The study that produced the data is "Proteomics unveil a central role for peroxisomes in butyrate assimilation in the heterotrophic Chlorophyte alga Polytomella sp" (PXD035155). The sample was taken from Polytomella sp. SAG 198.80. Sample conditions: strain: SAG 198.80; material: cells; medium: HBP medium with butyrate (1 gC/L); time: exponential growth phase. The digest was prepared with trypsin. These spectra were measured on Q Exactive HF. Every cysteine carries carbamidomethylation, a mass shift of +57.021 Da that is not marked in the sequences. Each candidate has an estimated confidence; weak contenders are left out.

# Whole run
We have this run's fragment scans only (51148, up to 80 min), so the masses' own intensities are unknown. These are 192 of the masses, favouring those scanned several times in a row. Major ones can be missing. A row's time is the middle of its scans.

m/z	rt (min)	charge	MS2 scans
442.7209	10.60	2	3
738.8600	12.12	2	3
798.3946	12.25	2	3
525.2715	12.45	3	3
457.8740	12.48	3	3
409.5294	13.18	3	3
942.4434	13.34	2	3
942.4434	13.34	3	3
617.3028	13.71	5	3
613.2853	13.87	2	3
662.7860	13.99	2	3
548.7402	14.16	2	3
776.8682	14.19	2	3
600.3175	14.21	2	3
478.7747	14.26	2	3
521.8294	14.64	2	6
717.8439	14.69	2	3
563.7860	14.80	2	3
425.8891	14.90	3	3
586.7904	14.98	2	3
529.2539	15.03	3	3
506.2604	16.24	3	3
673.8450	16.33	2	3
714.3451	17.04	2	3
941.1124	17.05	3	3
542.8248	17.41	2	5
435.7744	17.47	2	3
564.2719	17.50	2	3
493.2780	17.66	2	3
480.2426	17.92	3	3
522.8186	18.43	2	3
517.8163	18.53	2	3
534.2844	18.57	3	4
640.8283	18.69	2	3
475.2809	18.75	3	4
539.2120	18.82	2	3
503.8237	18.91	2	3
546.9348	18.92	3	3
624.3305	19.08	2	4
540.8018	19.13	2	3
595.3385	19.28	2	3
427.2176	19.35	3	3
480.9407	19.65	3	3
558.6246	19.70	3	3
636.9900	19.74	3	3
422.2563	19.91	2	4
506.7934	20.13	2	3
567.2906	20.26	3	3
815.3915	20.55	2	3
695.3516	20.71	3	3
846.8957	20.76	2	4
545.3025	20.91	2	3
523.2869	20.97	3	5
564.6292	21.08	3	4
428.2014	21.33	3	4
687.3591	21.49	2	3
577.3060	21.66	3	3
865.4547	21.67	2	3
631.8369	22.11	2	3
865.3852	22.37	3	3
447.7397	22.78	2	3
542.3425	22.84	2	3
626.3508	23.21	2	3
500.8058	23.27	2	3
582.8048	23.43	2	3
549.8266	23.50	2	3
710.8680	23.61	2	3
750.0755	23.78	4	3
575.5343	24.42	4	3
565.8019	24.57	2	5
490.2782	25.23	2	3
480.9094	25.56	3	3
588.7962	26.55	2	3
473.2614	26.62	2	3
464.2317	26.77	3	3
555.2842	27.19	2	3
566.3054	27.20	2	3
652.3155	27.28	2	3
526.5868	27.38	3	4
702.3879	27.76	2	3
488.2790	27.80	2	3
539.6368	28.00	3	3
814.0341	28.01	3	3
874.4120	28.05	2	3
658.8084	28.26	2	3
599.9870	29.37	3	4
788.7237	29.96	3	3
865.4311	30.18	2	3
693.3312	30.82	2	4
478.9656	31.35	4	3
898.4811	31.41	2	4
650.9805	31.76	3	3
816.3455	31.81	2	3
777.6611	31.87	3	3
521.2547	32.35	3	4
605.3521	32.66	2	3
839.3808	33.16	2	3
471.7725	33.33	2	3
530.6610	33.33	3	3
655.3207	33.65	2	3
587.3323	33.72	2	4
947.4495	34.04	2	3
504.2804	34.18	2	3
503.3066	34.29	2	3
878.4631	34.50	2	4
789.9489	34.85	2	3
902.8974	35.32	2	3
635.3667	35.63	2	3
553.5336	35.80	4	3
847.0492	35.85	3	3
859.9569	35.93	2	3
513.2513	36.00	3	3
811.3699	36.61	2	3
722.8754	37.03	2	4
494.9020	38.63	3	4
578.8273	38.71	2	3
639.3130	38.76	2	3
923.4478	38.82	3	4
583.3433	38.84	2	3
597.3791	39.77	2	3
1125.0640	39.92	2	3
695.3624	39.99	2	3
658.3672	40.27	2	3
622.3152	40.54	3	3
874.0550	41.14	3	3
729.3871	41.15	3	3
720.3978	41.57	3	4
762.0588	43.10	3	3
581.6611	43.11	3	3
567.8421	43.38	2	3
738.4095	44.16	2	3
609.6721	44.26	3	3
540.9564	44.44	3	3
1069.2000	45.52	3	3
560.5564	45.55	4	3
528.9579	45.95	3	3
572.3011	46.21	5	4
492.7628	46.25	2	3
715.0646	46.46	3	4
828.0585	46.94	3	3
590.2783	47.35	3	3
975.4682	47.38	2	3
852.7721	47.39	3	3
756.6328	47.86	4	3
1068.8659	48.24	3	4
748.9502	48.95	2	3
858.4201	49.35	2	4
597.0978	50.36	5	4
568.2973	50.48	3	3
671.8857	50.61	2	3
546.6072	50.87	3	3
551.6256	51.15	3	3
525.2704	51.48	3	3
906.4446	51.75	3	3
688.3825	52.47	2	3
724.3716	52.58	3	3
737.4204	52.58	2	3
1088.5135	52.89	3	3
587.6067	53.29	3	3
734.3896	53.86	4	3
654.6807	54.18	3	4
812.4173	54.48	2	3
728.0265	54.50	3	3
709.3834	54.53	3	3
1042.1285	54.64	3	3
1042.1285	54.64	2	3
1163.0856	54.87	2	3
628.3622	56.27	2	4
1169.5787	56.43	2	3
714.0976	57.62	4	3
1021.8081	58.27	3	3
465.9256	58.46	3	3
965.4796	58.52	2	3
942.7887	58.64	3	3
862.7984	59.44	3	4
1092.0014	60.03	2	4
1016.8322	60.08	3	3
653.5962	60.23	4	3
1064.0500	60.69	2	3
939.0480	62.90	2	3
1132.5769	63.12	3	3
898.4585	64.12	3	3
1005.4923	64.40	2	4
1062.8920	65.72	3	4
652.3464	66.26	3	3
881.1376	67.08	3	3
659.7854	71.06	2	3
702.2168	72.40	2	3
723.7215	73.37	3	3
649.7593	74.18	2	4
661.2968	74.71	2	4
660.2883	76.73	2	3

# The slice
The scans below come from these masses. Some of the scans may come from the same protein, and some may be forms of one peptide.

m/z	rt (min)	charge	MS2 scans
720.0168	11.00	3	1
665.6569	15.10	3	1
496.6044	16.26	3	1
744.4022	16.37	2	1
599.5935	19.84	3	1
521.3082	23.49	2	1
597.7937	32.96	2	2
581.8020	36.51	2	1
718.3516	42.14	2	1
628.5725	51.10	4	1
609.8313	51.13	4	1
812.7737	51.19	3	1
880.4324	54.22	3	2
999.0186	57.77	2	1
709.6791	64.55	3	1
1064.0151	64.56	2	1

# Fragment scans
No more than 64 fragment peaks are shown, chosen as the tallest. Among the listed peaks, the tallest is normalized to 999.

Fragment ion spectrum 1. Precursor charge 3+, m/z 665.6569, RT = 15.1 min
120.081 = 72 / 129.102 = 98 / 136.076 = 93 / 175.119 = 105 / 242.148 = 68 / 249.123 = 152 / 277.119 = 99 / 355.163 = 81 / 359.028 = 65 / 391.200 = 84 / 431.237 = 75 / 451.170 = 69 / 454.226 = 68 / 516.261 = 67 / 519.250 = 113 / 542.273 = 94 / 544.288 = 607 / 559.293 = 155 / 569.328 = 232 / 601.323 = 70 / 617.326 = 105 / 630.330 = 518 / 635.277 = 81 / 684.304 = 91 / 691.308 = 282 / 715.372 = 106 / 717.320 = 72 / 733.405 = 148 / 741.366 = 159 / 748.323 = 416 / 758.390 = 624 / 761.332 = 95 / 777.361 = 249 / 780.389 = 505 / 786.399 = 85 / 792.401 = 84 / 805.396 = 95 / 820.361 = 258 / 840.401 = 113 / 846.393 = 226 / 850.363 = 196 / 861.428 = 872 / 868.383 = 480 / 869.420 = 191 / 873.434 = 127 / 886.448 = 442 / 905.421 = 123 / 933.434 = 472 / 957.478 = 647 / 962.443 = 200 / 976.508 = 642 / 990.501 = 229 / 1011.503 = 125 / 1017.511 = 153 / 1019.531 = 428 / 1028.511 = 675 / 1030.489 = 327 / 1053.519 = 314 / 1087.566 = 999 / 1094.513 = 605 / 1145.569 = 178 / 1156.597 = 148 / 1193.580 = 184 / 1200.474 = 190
What it could be:
1. TGYESSTAAVAAQQAQQAGR (0.90)
Marked peaks: 175.119 y(1) | 431.237 y(4) | 559.293 y(5) | 630.330 y(6) | 758.390 y(7) | 886.448 y(8) | 957.478 y(9) | 1028.511 y(10) | 868.383 b(9) | 542.273 y(5)-NH3 | 741.366 y(7)-NH3 | 869.420 y(8)-NH3 | 1011.503 y(10)-NH3 | 850.363 b(9)-H2O | 242.148 AAV internal | 136.076 Y immonium

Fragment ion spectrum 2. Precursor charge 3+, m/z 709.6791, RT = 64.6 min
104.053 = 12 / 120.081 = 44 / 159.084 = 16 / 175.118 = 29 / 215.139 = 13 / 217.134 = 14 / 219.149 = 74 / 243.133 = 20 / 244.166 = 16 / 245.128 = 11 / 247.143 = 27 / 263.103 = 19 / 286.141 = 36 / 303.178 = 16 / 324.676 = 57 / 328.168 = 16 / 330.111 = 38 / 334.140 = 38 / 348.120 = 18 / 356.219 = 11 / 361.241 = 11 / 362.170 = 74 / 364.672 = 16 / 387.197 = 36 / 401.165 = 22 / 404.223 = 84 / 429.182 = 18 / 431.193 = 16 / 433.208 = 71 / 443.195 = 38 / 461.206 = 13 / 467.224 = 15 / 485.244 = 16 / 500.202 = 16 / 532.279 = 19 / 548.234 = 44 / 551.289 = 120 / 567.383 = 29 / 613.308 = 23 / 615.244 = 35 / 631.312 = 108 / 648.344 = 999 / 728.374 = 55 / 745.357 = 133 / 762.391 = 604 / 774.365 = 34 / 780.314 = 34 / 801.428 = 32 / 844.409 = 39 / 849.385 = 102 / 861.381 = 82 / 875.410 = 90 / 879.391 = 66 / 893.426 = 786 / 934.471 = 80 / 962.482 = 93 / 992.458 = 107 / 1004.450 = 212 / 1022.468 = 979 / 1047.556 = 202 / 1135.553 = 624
What it could be:
1. VFDAVDMTLLEMNPFTQR (0.99)
Marked peaks: 175.118 y(1) | 303.178 y(2) | 404.223 y(3) | 551.289 y(4) | 648.344 y(5) | 324.676 y(5) 2+ | 762.391 y(6) | 893.426 y(7) | 1022.468 y(8) | 1135.553 y(9) | 247.143 b(2) | 362.170 b(3) | 433.208 b(4) | 532.279 b(5) | 879.391 b(8) | 992.458 b(9) | 387.197 y(3)-NH3 | 631.312 y(5)-NH3 | 745.357 y(6)-NH3 | 875.410 y(7)-H2O | 1004.450 y(8)-H2O | 861.381 b(8)-H2O | 219.149 a(2) | 215.139 TL internal | 217.134 PF-CO internal | 243.133 LE internal | 245.128 PF internal | 263.103 FD internal | 286.141 DAV internal | 330.111 DMT-H2O internal | 334.140 FDA internal | 348.120 DMT internal | 356.219 LLE internal | 401.165 DAVD internal | 461.206 DMTL internal | 104.053 M immonium | 120.081 F immonium

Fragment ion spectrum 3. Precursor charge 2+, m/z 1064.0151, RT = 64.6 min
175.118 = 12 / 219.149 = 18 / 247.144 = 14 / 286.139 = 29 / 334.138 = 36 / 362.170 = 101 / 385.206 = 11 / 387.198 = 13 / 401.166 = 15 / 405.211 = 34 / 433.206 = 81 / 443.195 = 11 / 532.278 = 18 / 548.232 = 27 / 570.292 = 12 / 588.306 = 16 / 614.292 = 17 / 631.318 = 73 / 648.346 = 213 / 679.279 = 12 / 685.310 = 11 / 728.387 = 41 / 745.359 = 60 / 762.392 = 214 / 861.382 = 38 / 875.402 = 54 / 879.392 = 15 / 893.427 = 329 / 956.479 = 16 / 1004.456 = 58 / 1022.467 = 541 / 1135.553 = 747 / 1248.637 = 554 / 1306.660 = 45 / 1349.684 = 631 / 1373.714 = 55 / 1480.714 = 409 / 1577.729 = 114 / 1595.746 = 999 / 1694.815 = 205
The same neutral mass as scan 2, at another charge and at about the same time. Shared peaks include that scan's b(5), b(8), y(1), y(5), y(6), y(7), y(8) and y(9).
What it could be:
1. VFDAVDMTLLEMNPFTQR (0.99)
Marked peaks: 175.118 y(1) | 648.346 y(5) | 762.392 y(6) | 893.427 y(7) | 1022.467 y(8) | 1135.553 y(9) | 1248.637 y(10) | 1349.684 y(11) | 1480.714 y(12) | 1595.746 y(13) | 1694.815 y(14) | 247.144 b(2) | 362.170 b(3) | 433.206 b(4) | 532.278 b(5) | 879.392 b(8) | 387.198 y(3)-NH3 | 631.318 y(5)-NH3 | 745.359 y(6)-NH3 | 1004.456 y(8)-H2O | 1577.729 y(13)-H2O | 861.382 b(8)-H2O | 219.149 a(2) | 405.211 a(4) | 286.139 DAV internal | 334.138 FDA internal | 401.166 DAVD internal

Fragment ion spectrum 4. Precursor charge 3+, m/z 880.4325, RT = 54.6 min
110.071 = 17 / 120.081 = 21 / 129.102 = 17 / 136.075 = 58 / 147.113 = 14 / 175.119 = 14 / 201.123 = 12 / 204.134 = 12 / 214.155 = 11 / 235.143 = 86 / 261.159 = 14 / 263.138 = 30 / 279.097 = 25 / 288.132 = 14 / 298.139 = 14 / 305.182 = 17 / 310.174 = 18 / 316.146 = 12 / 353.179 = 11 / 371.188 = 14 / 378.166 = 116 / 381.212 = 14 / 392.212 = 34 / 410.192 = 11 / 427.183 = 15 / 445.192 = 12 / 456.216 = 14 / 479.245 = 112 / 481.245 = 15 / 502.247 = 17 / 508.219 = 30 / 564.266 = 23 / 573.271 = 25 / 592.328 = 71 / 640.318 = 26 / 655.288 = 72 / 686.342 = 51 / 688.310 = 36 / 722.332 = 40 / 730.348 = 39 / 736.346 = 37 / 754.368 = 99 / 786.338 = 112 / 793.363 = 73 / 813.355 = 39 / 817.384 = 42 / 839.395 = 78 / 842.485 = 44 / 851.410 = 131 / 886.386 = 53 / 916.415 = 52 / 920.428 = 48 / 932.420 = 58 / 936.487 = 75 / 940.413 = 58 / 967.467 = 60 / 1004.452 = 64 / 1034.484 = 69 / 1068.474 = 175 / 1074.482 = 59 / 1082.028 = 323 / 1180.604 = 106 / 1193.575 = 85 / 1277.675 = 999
What it could be:
1. VYDVTEFLEEHPGGFDVIISSTGK (0.99)
Marked peaks: 147.113 y(1) | 204.134 y(2) | 305.182 y(3) | 392.212 y(4) | 479.245 y(5) | 592.328 y(6) | 1180.604 y(12) | 1277.675 y(13) | 1082.028 y(20) 2+ | 263.138 b(2) | 378.166 b(3) | 967.467 b(8) | 730.348 b(12) 2+ | 129.102 y(1)-H2O | 235.143 a(2) | 201.123 VT internal | 261.159 FL internal | 279.097 YD internal | 445.192 DVTE internal | 110.071 H immonium | 120.081 F immonium | 136.075 Y immonium

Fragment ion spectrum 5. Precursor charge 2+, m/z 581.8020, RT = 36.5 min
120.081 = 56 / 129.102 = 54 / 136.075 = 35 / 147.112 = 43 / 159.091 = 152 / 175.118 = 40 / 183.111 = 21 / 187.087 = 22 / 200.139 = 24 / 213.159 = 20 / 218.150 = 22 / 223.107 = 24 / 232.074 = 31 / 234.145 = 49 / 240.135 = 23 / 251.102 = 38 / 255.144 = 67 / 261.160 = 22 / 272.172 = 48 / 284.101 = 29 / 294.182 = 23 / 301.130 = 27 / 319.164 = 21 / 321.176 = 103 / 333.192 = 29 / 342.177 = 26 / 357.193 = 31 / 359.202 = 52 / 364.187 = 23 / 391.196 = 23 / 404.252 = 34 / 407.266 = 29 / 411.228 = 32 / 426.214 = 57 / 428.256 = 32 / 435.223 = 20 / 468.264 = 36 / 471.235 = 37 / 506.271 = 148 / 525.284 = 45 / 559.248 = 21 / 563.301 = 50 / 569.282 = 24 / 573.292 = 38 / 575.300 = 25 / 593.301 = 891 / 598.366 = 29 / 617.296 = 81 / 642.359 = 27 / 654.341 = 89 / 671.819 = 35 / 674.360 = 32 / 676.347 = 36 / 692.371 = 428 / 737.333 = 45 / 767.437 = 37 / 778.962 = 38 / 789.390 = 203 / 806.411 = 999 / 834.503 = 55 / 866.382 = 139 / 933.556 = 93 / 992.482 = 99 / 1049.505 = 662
What it could be:
1. LGWNVSFSPR (0.99)
Marked peaks: 175.118 y(1) | 272.172 y(2) | 359.202 y(3) | 506.271 y(4) | 593.301 y(5) | 692.371 y(6) | 806.411 y(7) | 992.482 y(8) | 1049.505 y(9) | 357.193 b(3) | 471.235 b(4) | 255.144 y(2)-NH3 | 342.177 y(3)-NH3 | 674.360 y(6)-H2O | 789.390 y(7)-NH3 | 573.292 precursor-NH3 2+ | 301.130 WN internal | 120.081 F immonium | 159.091 W immonium

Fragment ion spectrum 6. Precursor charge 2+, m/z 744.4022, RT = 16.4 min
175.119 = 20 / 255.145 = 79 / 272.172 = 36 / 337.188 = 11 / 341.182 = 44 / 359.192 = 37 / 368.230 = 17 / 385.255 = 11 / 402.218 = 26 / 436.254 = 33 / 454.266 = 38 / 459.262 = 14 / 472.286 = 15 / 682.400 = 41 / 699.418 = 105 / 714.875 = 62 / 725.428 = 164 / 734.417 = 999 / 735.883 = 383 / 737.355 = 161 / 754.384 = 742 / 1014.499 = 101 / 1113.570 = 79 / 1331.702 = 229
What it could be:
1. RPASNLDPYVVTR (0.90)
Marked peaks: 175.119 y(1) | 734.417 y(6) | 1331.702 y(12) | 754.384 b(7) | 1014.499 b(9) | 1113.570 b(10) | 737.355 b(7)-NH3 | 735.883 precursor-NH3 2+ | 459.262 PYVV internal

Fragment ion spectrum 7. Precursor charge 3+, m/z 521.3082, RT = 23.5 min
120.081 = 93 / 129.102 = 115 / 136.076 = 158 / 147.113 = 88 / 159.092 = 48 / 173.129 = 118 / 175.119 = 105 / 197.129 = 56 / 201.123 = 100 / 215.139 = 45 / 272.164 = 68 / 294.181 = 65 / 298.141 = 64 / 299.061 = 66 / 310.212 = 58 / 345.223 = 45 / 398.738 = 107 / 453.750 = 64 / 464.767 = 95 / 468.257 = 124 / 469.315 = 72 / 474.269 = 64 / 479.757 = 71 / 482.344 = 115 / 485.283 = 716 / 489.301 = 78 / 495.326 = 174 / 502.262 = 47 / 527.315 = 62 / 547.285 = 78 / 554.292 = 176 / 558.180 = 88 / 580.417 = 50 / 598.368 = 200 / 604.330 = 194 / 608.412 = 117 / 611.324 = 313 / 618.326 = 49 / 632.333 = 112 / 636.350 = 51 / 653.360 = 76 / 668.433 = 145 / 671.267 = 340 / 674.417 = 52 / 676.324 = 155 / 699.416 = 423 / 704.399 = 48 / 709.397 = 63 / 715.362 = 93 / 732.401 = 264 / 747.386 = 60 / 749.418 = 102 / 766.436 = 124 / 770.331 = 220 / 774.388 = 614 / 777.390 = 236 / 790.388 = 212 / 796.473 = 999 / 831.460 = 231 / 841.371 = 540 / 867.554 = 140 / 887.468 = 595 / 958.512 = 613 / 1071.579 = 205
What it could be:
1. LNKLPAEPTIPNVR (0.90)
Marked peaks: 175.119 y(1) | 485.283 y(4) | 598.368 y(5) | 699.416 y(6) | 796.473 y(7) | 398.738 y(7) 2+ | 469.315 b(4) | 468.257 y(4)-NH3 | 749.418 b(7)-NH3 | 474.269 b(9)-NH3 2+ | 636.350 b(12)-NH3 2+ | 298.141 PAE internal
Likely also present: SGSTGPLAIYHEGLR (3+, m/z 519.94): 345.223 y(3) | 611.324 y(5) | 774.388 y(6) | 887.468 y(7) | 958.512 y(8)

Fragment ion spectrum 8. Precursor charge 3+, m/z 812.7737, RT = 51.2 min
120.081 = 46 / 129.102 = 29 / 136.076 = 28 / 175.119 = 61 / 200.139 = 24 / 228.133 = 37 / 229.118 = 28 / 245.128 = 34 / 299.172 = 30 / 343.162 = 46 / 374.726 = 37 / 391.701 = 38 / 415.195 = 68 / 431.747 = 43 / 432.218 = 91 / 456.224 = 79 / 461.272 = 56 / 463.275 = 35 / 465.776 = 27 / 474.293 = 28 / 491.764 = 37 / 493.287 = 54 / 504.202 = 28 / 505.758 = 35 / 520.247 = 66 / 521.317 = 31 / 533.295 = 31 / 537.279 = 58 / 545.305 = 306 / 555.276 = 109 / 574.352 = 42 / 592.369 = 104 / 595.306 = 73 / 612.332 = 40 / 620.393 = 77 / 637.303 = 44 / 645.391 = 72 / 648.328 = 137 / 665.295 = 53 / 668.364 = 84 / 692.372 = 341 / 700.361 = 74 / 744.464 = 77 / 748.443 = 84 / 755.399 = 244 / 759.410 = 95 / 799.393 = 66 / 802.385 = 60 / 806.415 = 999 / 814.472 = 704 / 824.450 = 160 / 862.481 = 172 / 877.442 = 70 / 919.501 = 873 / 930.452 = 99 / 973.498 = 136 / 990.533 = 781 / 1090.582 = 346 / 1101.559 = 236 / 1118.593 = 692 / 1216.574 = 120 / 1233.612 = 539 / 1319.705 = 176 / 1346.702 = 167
What it could be:
1. GKHGLVGVNLDLDQALNFIQER (0.99)
Marked peaks: 175.119 y(1) | 432.218 y(3) | 545.305 y(4) | 692.372 y(5) | 806.415 y(6) | 919.501 y(7) | 990.533 y(8) | 1118.593 y(9) | 1233.612 y(10) | 1346.702 y(11) | 493.287 b(5) | 748.443 b(8) | 374.726 b(8) 2+ | 862.481 b(9) | 431.747 b(9) 2+ | 759.410 b(15) 2+ | 415.195 y(3)-NH3 | 973.498 y(8)-NH3 | 1101.559 y(9)-NH3 | 574.352 b(6)-H2O | 200.139 NL-CO internal | 228.133 NL internal | 229.118 LD internal | 299.172 ALN internal | 343.162 NLD internal | 120.081 F immonium

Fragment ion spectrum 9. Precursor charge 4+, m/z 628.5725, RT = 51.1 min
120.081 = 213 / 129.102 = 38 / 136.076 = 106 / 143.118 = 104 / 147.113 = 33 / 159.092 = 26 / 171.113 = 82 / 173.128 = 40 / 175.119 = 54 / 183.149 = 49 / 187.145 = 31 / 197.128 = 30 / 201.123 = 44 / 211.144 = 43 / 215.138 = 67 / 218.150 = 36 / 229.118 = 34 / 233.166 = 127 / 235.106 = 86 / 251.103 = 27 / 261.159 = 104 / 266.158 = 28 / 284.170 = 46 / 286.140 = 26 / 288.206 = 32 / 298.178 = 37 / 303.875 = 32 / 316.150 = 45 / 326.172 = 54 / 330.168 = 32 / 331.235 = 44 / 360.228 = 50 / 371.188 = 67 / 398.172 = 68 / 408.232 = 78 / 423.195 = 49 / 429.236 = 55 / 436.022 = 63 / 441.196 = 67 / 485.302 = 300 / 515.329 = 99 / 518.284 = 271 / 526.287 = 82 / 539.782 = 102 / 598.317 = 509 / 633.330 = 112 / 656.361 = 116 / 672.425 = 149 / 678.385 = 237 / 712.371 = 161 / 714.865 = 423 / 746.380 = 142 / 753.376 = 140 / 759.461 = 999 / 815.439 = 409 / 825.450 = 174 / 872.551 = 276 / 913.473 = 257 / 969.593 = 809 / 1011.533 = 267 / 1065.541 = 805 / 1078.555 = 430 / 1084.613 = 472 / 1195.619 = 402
What it could be:
1. EITDLFSFYSLPSSVLGHPHHK (0.90)
Marked peaks: 147.113 y(1) | 284.170 y(2) | 518.284 y(4) | 712.371 y(6) | 825.450 y(7) | 1011.533 y(9) | 1195.619 y(11) | 598.317 y(11) 2+ | 129.102 y(1)-H2O | 266.158 y(2)-H2O | 326.172 b(3)-H2O | 441.196 b(4)-H2O | 215.138 a(2) | 298.178 SLP internal | 330.168 ITD internal | 398.172 SFY internal | 120.081 F immonium | 136.076 Y immonium

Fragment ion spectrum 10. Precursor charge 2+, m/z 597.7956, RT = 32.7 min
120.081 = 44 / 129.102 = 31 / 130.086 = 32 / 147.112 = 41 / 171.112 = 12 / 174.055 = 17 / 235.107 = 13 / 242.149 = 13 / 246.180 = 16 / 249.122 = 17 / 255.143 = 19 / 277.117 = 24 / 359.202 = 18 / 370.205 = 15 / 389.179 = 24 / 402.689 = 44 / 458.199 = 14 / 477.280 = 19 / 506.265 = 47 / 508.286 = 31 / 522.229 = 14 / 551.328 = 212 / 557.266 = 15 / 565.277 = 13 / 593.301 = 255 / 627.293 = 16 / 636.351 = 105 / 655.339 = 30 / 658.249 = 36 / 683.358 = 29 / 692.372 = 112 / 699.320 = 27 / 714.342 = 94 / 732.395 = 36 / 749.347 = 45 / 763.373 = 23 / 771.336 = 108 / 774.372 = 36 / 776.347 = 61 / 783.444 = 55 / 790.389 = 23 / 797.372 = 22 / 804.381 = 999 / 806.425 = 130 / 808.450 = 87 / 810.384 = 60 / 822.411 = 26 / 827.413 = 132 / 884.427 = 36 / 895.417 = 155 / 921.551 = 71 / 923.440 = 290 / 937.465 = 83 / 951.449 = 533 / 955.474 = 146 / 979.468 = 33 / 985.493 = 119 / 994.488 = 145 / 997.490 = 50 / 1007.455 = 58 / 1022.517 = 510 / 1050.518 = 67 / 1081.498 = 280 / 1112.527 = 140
Relative to scan 5, this peptide measures about 31.99 Da heavier. Shared peaks include scan 5's y(3), y(4), y(5), y(6) and y(7). Moved by the same mass: scan 5's b(3) to 389.179, y(9) to 1081.498.
What it could be:
1. LGW(diox)NVSFSPR (0.90)
Marked peaks: 359.202 y(3) | 506.265 y(4) | 593.301 y(5) | 692.372 y(6) | 806.425 y(7) | 1081.498 y(9) | 171.112 b(2) | 389.179 b(3) | 255.143 y(2)-NH3 | 1007.455 y(8)-NH3 | 120.081 F immonium

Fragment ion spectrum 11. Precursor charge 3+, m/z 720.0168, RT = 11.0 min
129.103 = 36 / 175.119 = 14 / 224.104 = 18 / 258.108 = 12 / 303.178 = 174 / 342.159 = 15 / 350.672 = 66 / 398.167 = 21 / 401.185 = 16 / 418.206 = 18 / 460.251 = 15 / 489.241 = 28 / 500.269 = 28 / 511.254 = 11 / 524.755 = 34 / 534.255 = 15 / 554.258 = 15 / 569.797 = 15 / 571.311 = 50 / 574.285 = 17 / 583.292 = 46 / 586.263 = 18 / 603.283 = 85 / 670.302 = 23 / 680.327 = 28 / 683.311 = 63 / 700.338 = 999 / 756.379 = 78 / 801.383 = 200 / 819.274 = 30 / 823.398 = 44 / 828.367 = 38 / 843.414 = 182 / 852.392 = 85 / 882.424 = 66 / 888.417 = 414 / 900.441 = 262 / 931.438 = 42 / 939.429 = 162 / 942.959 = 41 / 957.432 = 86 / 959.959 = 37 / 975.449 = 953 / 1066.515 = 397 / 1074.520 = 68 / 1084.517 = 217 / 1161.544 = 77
What it could be:
1. KIEEAQGSGPSVSSTPNADQR (0.99)
Marked peaks: 175.119 y(1) | 303.178 y(2) | 418.206 y(3) | 489.241 y(4) | 603.283 y(5) | 700.338 y(6) | 350.672 y(6) 2+ | 801.383 y(7) | 888.417 y(8) | 975.449 y(9) | 1074.520 y(10) | 1161.544 y(11) | 500.269 b(4) | 571.311 b(5) | 756.379 b(7) | 843.414 b(8) | 900.441 b(9) | 1084.517 b(11) | 586.263 y(5)-NH3 | 683.311 y(6)-NH3 | 342.159 y(6)-NH3 2+ | 957.432 y(9)-H2O | 882.424 b(9)-H2O | 1066.515 b(11)-H2O | 534.255 b(11)-NH3 2+ | 583.292 b(12)-H2O 2+ | 398.167 PNAD internal

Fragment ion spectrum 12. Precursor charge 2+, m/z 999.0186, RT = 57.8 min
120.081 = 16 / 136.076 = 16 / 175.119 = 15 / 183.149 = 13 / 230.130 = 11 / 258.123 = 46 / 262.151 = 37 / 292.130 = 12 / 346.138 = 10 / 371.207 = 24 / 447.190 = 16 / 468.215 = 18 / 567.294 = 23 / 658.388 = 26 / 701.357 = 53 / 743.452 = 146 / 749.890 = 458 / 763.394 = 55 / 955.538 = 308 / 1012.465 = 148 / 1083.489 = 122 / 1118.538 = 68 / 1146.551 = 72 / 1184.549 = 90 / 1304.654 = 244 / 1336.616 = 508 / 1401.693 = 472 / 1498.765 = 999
What it could be:
1. WALQPPGYEPDWLIGVR (0.99)
Marked peaks: 175.119 y(1) | 743.452 y(6) | 955.538 y(8) | 1304.654 y(11) | 1401.693 y(12) | 701.357 y(12) 2+ | 1498.765 y(13) | 749.890 y(13) 2+ | 258.123 b(2) | 371.207 b(3) | 230.130 a(2) | 136.076 Y immonium

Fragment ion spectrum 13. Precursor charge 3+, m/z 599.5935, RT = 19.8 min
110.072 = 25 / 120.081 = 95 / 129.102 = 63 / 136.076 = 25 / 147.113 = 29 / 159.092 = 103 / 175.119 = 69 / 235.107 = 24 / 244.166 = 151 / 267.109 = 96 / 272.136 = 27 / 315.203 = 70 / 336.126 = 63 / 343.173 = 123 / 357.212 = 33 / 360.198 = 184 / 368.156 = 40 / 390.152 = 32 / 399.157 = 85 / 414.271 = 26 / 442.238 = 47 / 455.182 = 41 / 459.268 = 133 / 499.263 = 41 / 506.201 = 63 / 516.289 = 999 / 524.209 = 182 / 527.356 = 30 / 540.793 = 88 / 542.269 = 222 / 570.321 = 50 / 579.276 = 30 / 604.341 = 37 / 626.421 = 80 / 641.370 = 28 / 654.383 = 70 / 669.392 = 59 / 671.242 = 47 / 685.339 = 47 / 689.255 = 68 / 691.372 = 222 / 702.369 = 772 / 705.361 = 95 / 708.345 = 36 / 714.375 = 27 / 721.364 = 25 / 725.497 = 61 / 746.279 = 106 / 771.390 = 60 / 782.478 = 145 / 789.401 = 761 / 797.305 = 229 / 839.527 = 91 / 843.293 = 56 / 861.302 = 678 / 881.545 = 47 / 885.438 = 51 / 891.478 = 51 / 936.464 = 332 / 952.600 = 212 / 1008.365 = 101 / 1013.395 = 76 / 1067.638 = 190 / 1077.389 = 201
What it could be:
1. HETSSM(ox)GDFSWGVANR (0.99)
Marked peaks: 175.119 y(1) | 360.198 y(3) | 459.268 y(4) | 516.289 y(5) | 702.369 y(6) | 789.401 y(7) | 936.464 y(8) | 267.109 b(2) | 368.156 b(3) | 689.255 b(6) | 746.279 b(7) | 861.302 b(8) | 1008.365 b(9) | 272.136 y(2)-NH3 | 343.173 y(3)-NH3 | 442.238 y(4)-NH3 | 499.263 y(5)-NH3 | 685.339 y(6)-NH3 | 771.390 y(7)-H2O | 524.209 b(5)-H2O | 671.242 b(6)-H2O | 336.126 b(6)-H2O 2+ | 797.305 b(8)-CH4SO | 843.293 b(8)-H2O | 1077.389 b(10)-H2O | 235.107 FS internal | 110.072 H immonium | 120.081 F immonium | 159.092 W immonium
Likely also present: KDINVVLVAPK (2+, m/z 598.37): 147.113 y(1) | 244.166 y(2) | 315.203 y(3) | 357.212 b(3) | 414.271 y(4) | 527.356 y(5) | 570.321 b(5) | 626.421 y(6) | 669.392 b(6) | 725.497 y(7) | 782.478 b(7) | 881.545 b(8)

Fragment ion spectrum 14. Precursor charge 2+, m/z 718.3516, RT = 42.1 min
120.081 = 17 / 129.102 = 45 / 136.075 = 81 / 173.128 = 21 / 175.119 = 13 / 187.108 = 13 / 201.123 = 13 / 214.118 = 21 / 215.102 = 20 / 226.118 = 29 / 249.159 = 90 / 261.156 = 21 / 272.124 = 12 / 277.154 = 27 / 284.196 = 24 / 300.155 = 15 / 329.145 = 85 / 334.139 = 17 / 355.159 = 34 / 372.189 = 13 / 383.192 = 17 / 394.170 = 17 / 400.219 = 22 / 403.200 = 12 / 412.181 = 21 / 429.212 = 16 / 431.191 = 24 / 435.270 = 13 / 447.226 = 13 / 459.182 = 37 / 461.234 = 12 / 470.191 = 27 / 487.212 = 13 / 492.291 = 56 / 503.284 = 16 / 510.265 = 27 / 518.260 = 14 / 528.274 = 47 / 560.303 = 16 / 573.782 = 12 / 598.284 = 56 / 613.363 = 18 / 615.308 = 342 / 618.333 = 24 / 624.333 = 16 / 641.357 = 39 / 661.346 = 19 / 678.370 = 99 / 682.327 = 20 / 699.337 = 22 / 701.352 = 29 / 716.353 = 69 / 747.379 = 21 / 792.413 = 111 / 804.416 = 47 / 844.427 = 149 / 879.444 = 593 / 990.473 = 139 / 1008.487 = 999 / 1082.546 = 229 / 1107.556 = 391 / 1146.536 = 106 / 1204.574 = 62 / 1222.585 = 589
What it could be:
1. GGVDVESNWGFLR (0.99)
Marked peaks: 175.119 y(1) | 435.270 y(3) | 492.291 y(4) | 678.370 y(5) | 792.413 y(6) | 879.444 y(7) | 1008.487 y(8) | 1107.556 y(9) | 1222.585 y(10) | 214.118 b(3) | 329.145 b(4) | 661.346 y(5)-NH3 | 990.473 y(8)-H2O | 1204.574 y(10)-H2O | 187.108 VD-CO internal | 215.102 VD internal | 272.124 GVD internal | 120.081 F immonium

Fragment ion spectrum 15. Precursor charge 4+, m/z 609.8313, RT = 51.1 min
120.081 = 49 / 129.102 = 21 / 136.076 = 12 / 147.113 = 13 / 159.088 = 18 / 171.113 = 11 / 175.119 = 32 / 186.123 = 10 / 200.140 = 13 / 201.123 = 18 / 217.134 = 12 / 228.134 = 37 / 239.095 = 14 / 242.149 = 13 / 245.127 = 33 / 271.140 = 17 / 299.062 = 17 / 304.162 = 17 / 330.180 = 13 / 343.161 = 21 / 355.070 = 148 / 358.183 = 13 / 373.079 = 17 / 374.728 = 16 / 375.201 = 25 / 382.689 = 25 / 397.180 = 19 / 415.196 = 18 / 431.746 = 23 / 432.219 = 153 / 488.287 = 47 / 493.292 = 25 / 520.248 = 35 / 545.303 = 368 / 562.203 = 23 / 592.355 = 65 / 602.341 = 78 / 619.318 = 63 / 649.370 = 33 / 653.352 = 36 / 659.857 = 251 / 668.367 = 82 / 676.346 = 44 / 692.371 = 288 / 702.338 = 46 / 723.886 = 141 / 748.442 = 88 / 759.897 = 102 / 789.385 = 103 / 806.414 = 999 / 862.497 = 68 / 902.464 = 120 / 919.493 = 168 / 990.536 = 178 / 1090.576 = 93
The same neutral mass as scan 8, in a different charge state and at about the same time. Recurring here: that scan's b(9) 2+, y(1), y(3), y(4), y(5), y(6), y(7) and y(8).
What it could be:
1. GKHGLVGVNLDLDQALNFIQER (0.99)
Marked peaks: 175.119 y(1) | 304.162 y(2) | 432.219 y(3) | 545.303 y(4) | 692.371 y(5) | 806.414 y(6) | 919.493 y(7) | 990.536 y(8) | 186.123 b(2) | 493.292 b(5) | 592.355 b(6) | 649.370 b(7) | 217.134 b(7) 3+ | 748.442 b(8) | 374.728 b(8) 2+ | 862.497 b(9) | 431.746 b(9) 2+ | 488.287 b(10) 2+ | 602.341 b(12) 2+ | 659.857 b(13) 2+ | 723.886 b(14) 2+ | 415.196 y(3)-NH3 | 789.385 y(6)-NH3 | 902.464 y(7)-NH3 | 171.113 GL internal | 200.140 NL-CO internal | 228.134 NL internal | 242.149 IQ internal | 271.140 GVN internal | 343.161 NLD internal | 375.201 LNF internal | 120.081 F immonium

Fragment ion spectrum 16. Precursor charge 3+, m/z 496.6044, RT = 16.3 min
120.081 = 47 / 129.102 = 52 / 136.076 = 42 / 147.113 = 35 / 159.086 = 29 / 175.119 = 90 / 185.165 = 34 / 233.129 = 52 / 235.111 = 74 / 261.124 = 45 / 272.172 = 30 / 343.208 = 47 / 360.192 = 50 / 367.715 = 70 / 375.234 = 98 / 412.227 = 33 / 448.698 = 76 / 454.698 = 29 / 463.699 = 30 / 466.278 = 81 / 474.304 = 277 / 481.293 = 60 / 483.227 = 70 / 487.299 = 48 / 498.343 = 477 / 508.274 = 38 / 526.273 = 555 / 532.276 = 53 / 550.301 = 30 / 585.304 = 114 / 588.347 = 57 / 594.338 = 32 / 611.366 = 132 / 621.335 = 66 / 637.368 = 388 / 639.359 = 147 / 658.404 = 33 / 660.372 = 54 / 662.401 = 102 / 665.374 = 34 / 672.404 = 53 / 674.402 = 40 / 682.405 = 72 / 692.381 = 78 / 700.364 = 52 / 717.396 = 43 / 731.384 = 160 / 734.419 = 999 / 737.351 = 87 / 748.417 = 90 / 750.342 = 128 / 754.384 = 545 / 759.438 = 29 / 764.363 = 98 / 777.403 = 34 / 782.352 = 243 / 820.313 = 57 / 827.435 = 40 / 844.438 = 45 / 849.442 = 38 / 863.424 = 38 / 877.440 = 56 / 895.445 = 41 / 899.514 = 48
The same neutral mass as scan 6, at another charge and at about the same time. The peaks in common include scan 6's b(7), y(1) and y(6).
What it could be:
1. RPASNLDPYVVTR (0.99)
Marked peaks: 175.119 y(1) | 375.234 y(3) | 474.304 y(4) | 637.368 y(5) | 734.419 y(6) | 367.715 y(6) 2+ | 849.442 y(7) | 412.227 b(4) | 526.273 b(5) | 639.359 b(6) | 754.384 b(7) | 717.396 y(6)-NH3 | 737.351 b(7)-NH3 | 611.366 a(6) | 233.129 PY-CO internal | 261.124 PY internal | 360.192 PYV internal | 136.076 Y immonium

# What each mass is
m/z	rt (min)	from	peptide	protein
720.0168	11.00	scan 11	KIEEAQGSGPSVSSTPNADQR	J domain-containing protein (A0A7S0UVL7)
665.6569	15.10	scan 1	TGYESSTAAVAAQQAQQAGR	J domain-containing protein (A0A7S0UVL7)
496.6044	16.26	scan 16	RPASNLDPYVVTR	Glutamine synthetase (A0A7S0YJ23)
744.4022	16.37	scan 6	RPASNLDPYVVTR	Glutamine synthetase (A0A7S0YJ23)
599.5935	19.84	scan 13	HETSSM(ox)GDFSWGVANR	Glutamine synthetase (A0A7S0YJ23)
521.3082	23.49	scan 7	LNKLPAEPTIPNVR	Glycylpeptide N-tetradecanoyltransferase (A0A7S0VEK5)
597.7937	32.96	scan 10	LGW(diox)NVSFSPR	ATP citrate synthase (A0A6U0YAY1)
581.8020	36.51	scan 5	LGWNVSFSPR	ATP citrate synthase (A0A6U0YAY1)
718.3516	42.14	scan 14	GGVDVESNWGFLR	ATP citrate synthase (A0A6U0YAY1)
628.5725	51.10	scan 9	EITDLFSFYSLPSSVLGHPHHK	Glycylpeptide N-tetradecanoyltransferase (A0A7S0VEK5)
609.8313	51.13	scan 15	GKHGLVGVNLDLDQALNFIQER	ATP citrate synthase (A0A6U0YAY1)
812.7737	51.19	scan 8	GKHGLVGVNLDLDQALNFIQER	ATP citrate synthase (A0A6U0YAY1)
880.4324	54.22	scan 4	VYDVTEFLEEHPGGFDVIISSTGK	Cytochrome b5 heme-binding domain-containing protein (A0A7S0VAG2)
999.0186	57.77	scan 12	WALQPPGYEPDWLIGVR	Glycylpeptide N-tetradecanoyltransferase (A0A7S0VEK5)
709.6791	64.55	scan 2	VFDAVDMTLLEMNPFTQR	ATP citrate synthase (A0A6U0YAY1)
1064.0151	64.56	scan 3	VFDAVDMTLLEMNPFTQR	ATP citrate synthase (A0A6U0YAY1)

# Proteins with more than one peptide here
- Scans 1 and 11: 2 peptides of J domain-containing protein (PPAR00522_LOCUS6039, A0A7S0UVL7, Polytomella parva). These scans cover residues 52-72 and 185-204 of its 393 residues.
- Scans 2, 3, 5, 8, 10, 14 and 15: 4 peptides of ATP citrate synthase (PPAR00522_LOCUS18302, A0A6U0YAY1, Polytomella parva). These scans cover residues 67-88, 126-148 and 198-215 of its 443 residues.
- Scans 6, 13 and 16: 2 peptides of Glutamine synthetase (PPAR00522_LOCUS9439, A0A7S0YJ23, Polytomella parva). These scans cover residues 325-340 and 362-374 of its 383 residues.
- Scans 7, 9 and 12: 3 peptides of Glycylpeptide N-tetradecanoyltransferase (PPAR00522_LOCUS17394, A0A7S0VEK5, Polytomella parva). These scans cover residues 105-121, 232-245 and 320-341 of its 434 residues.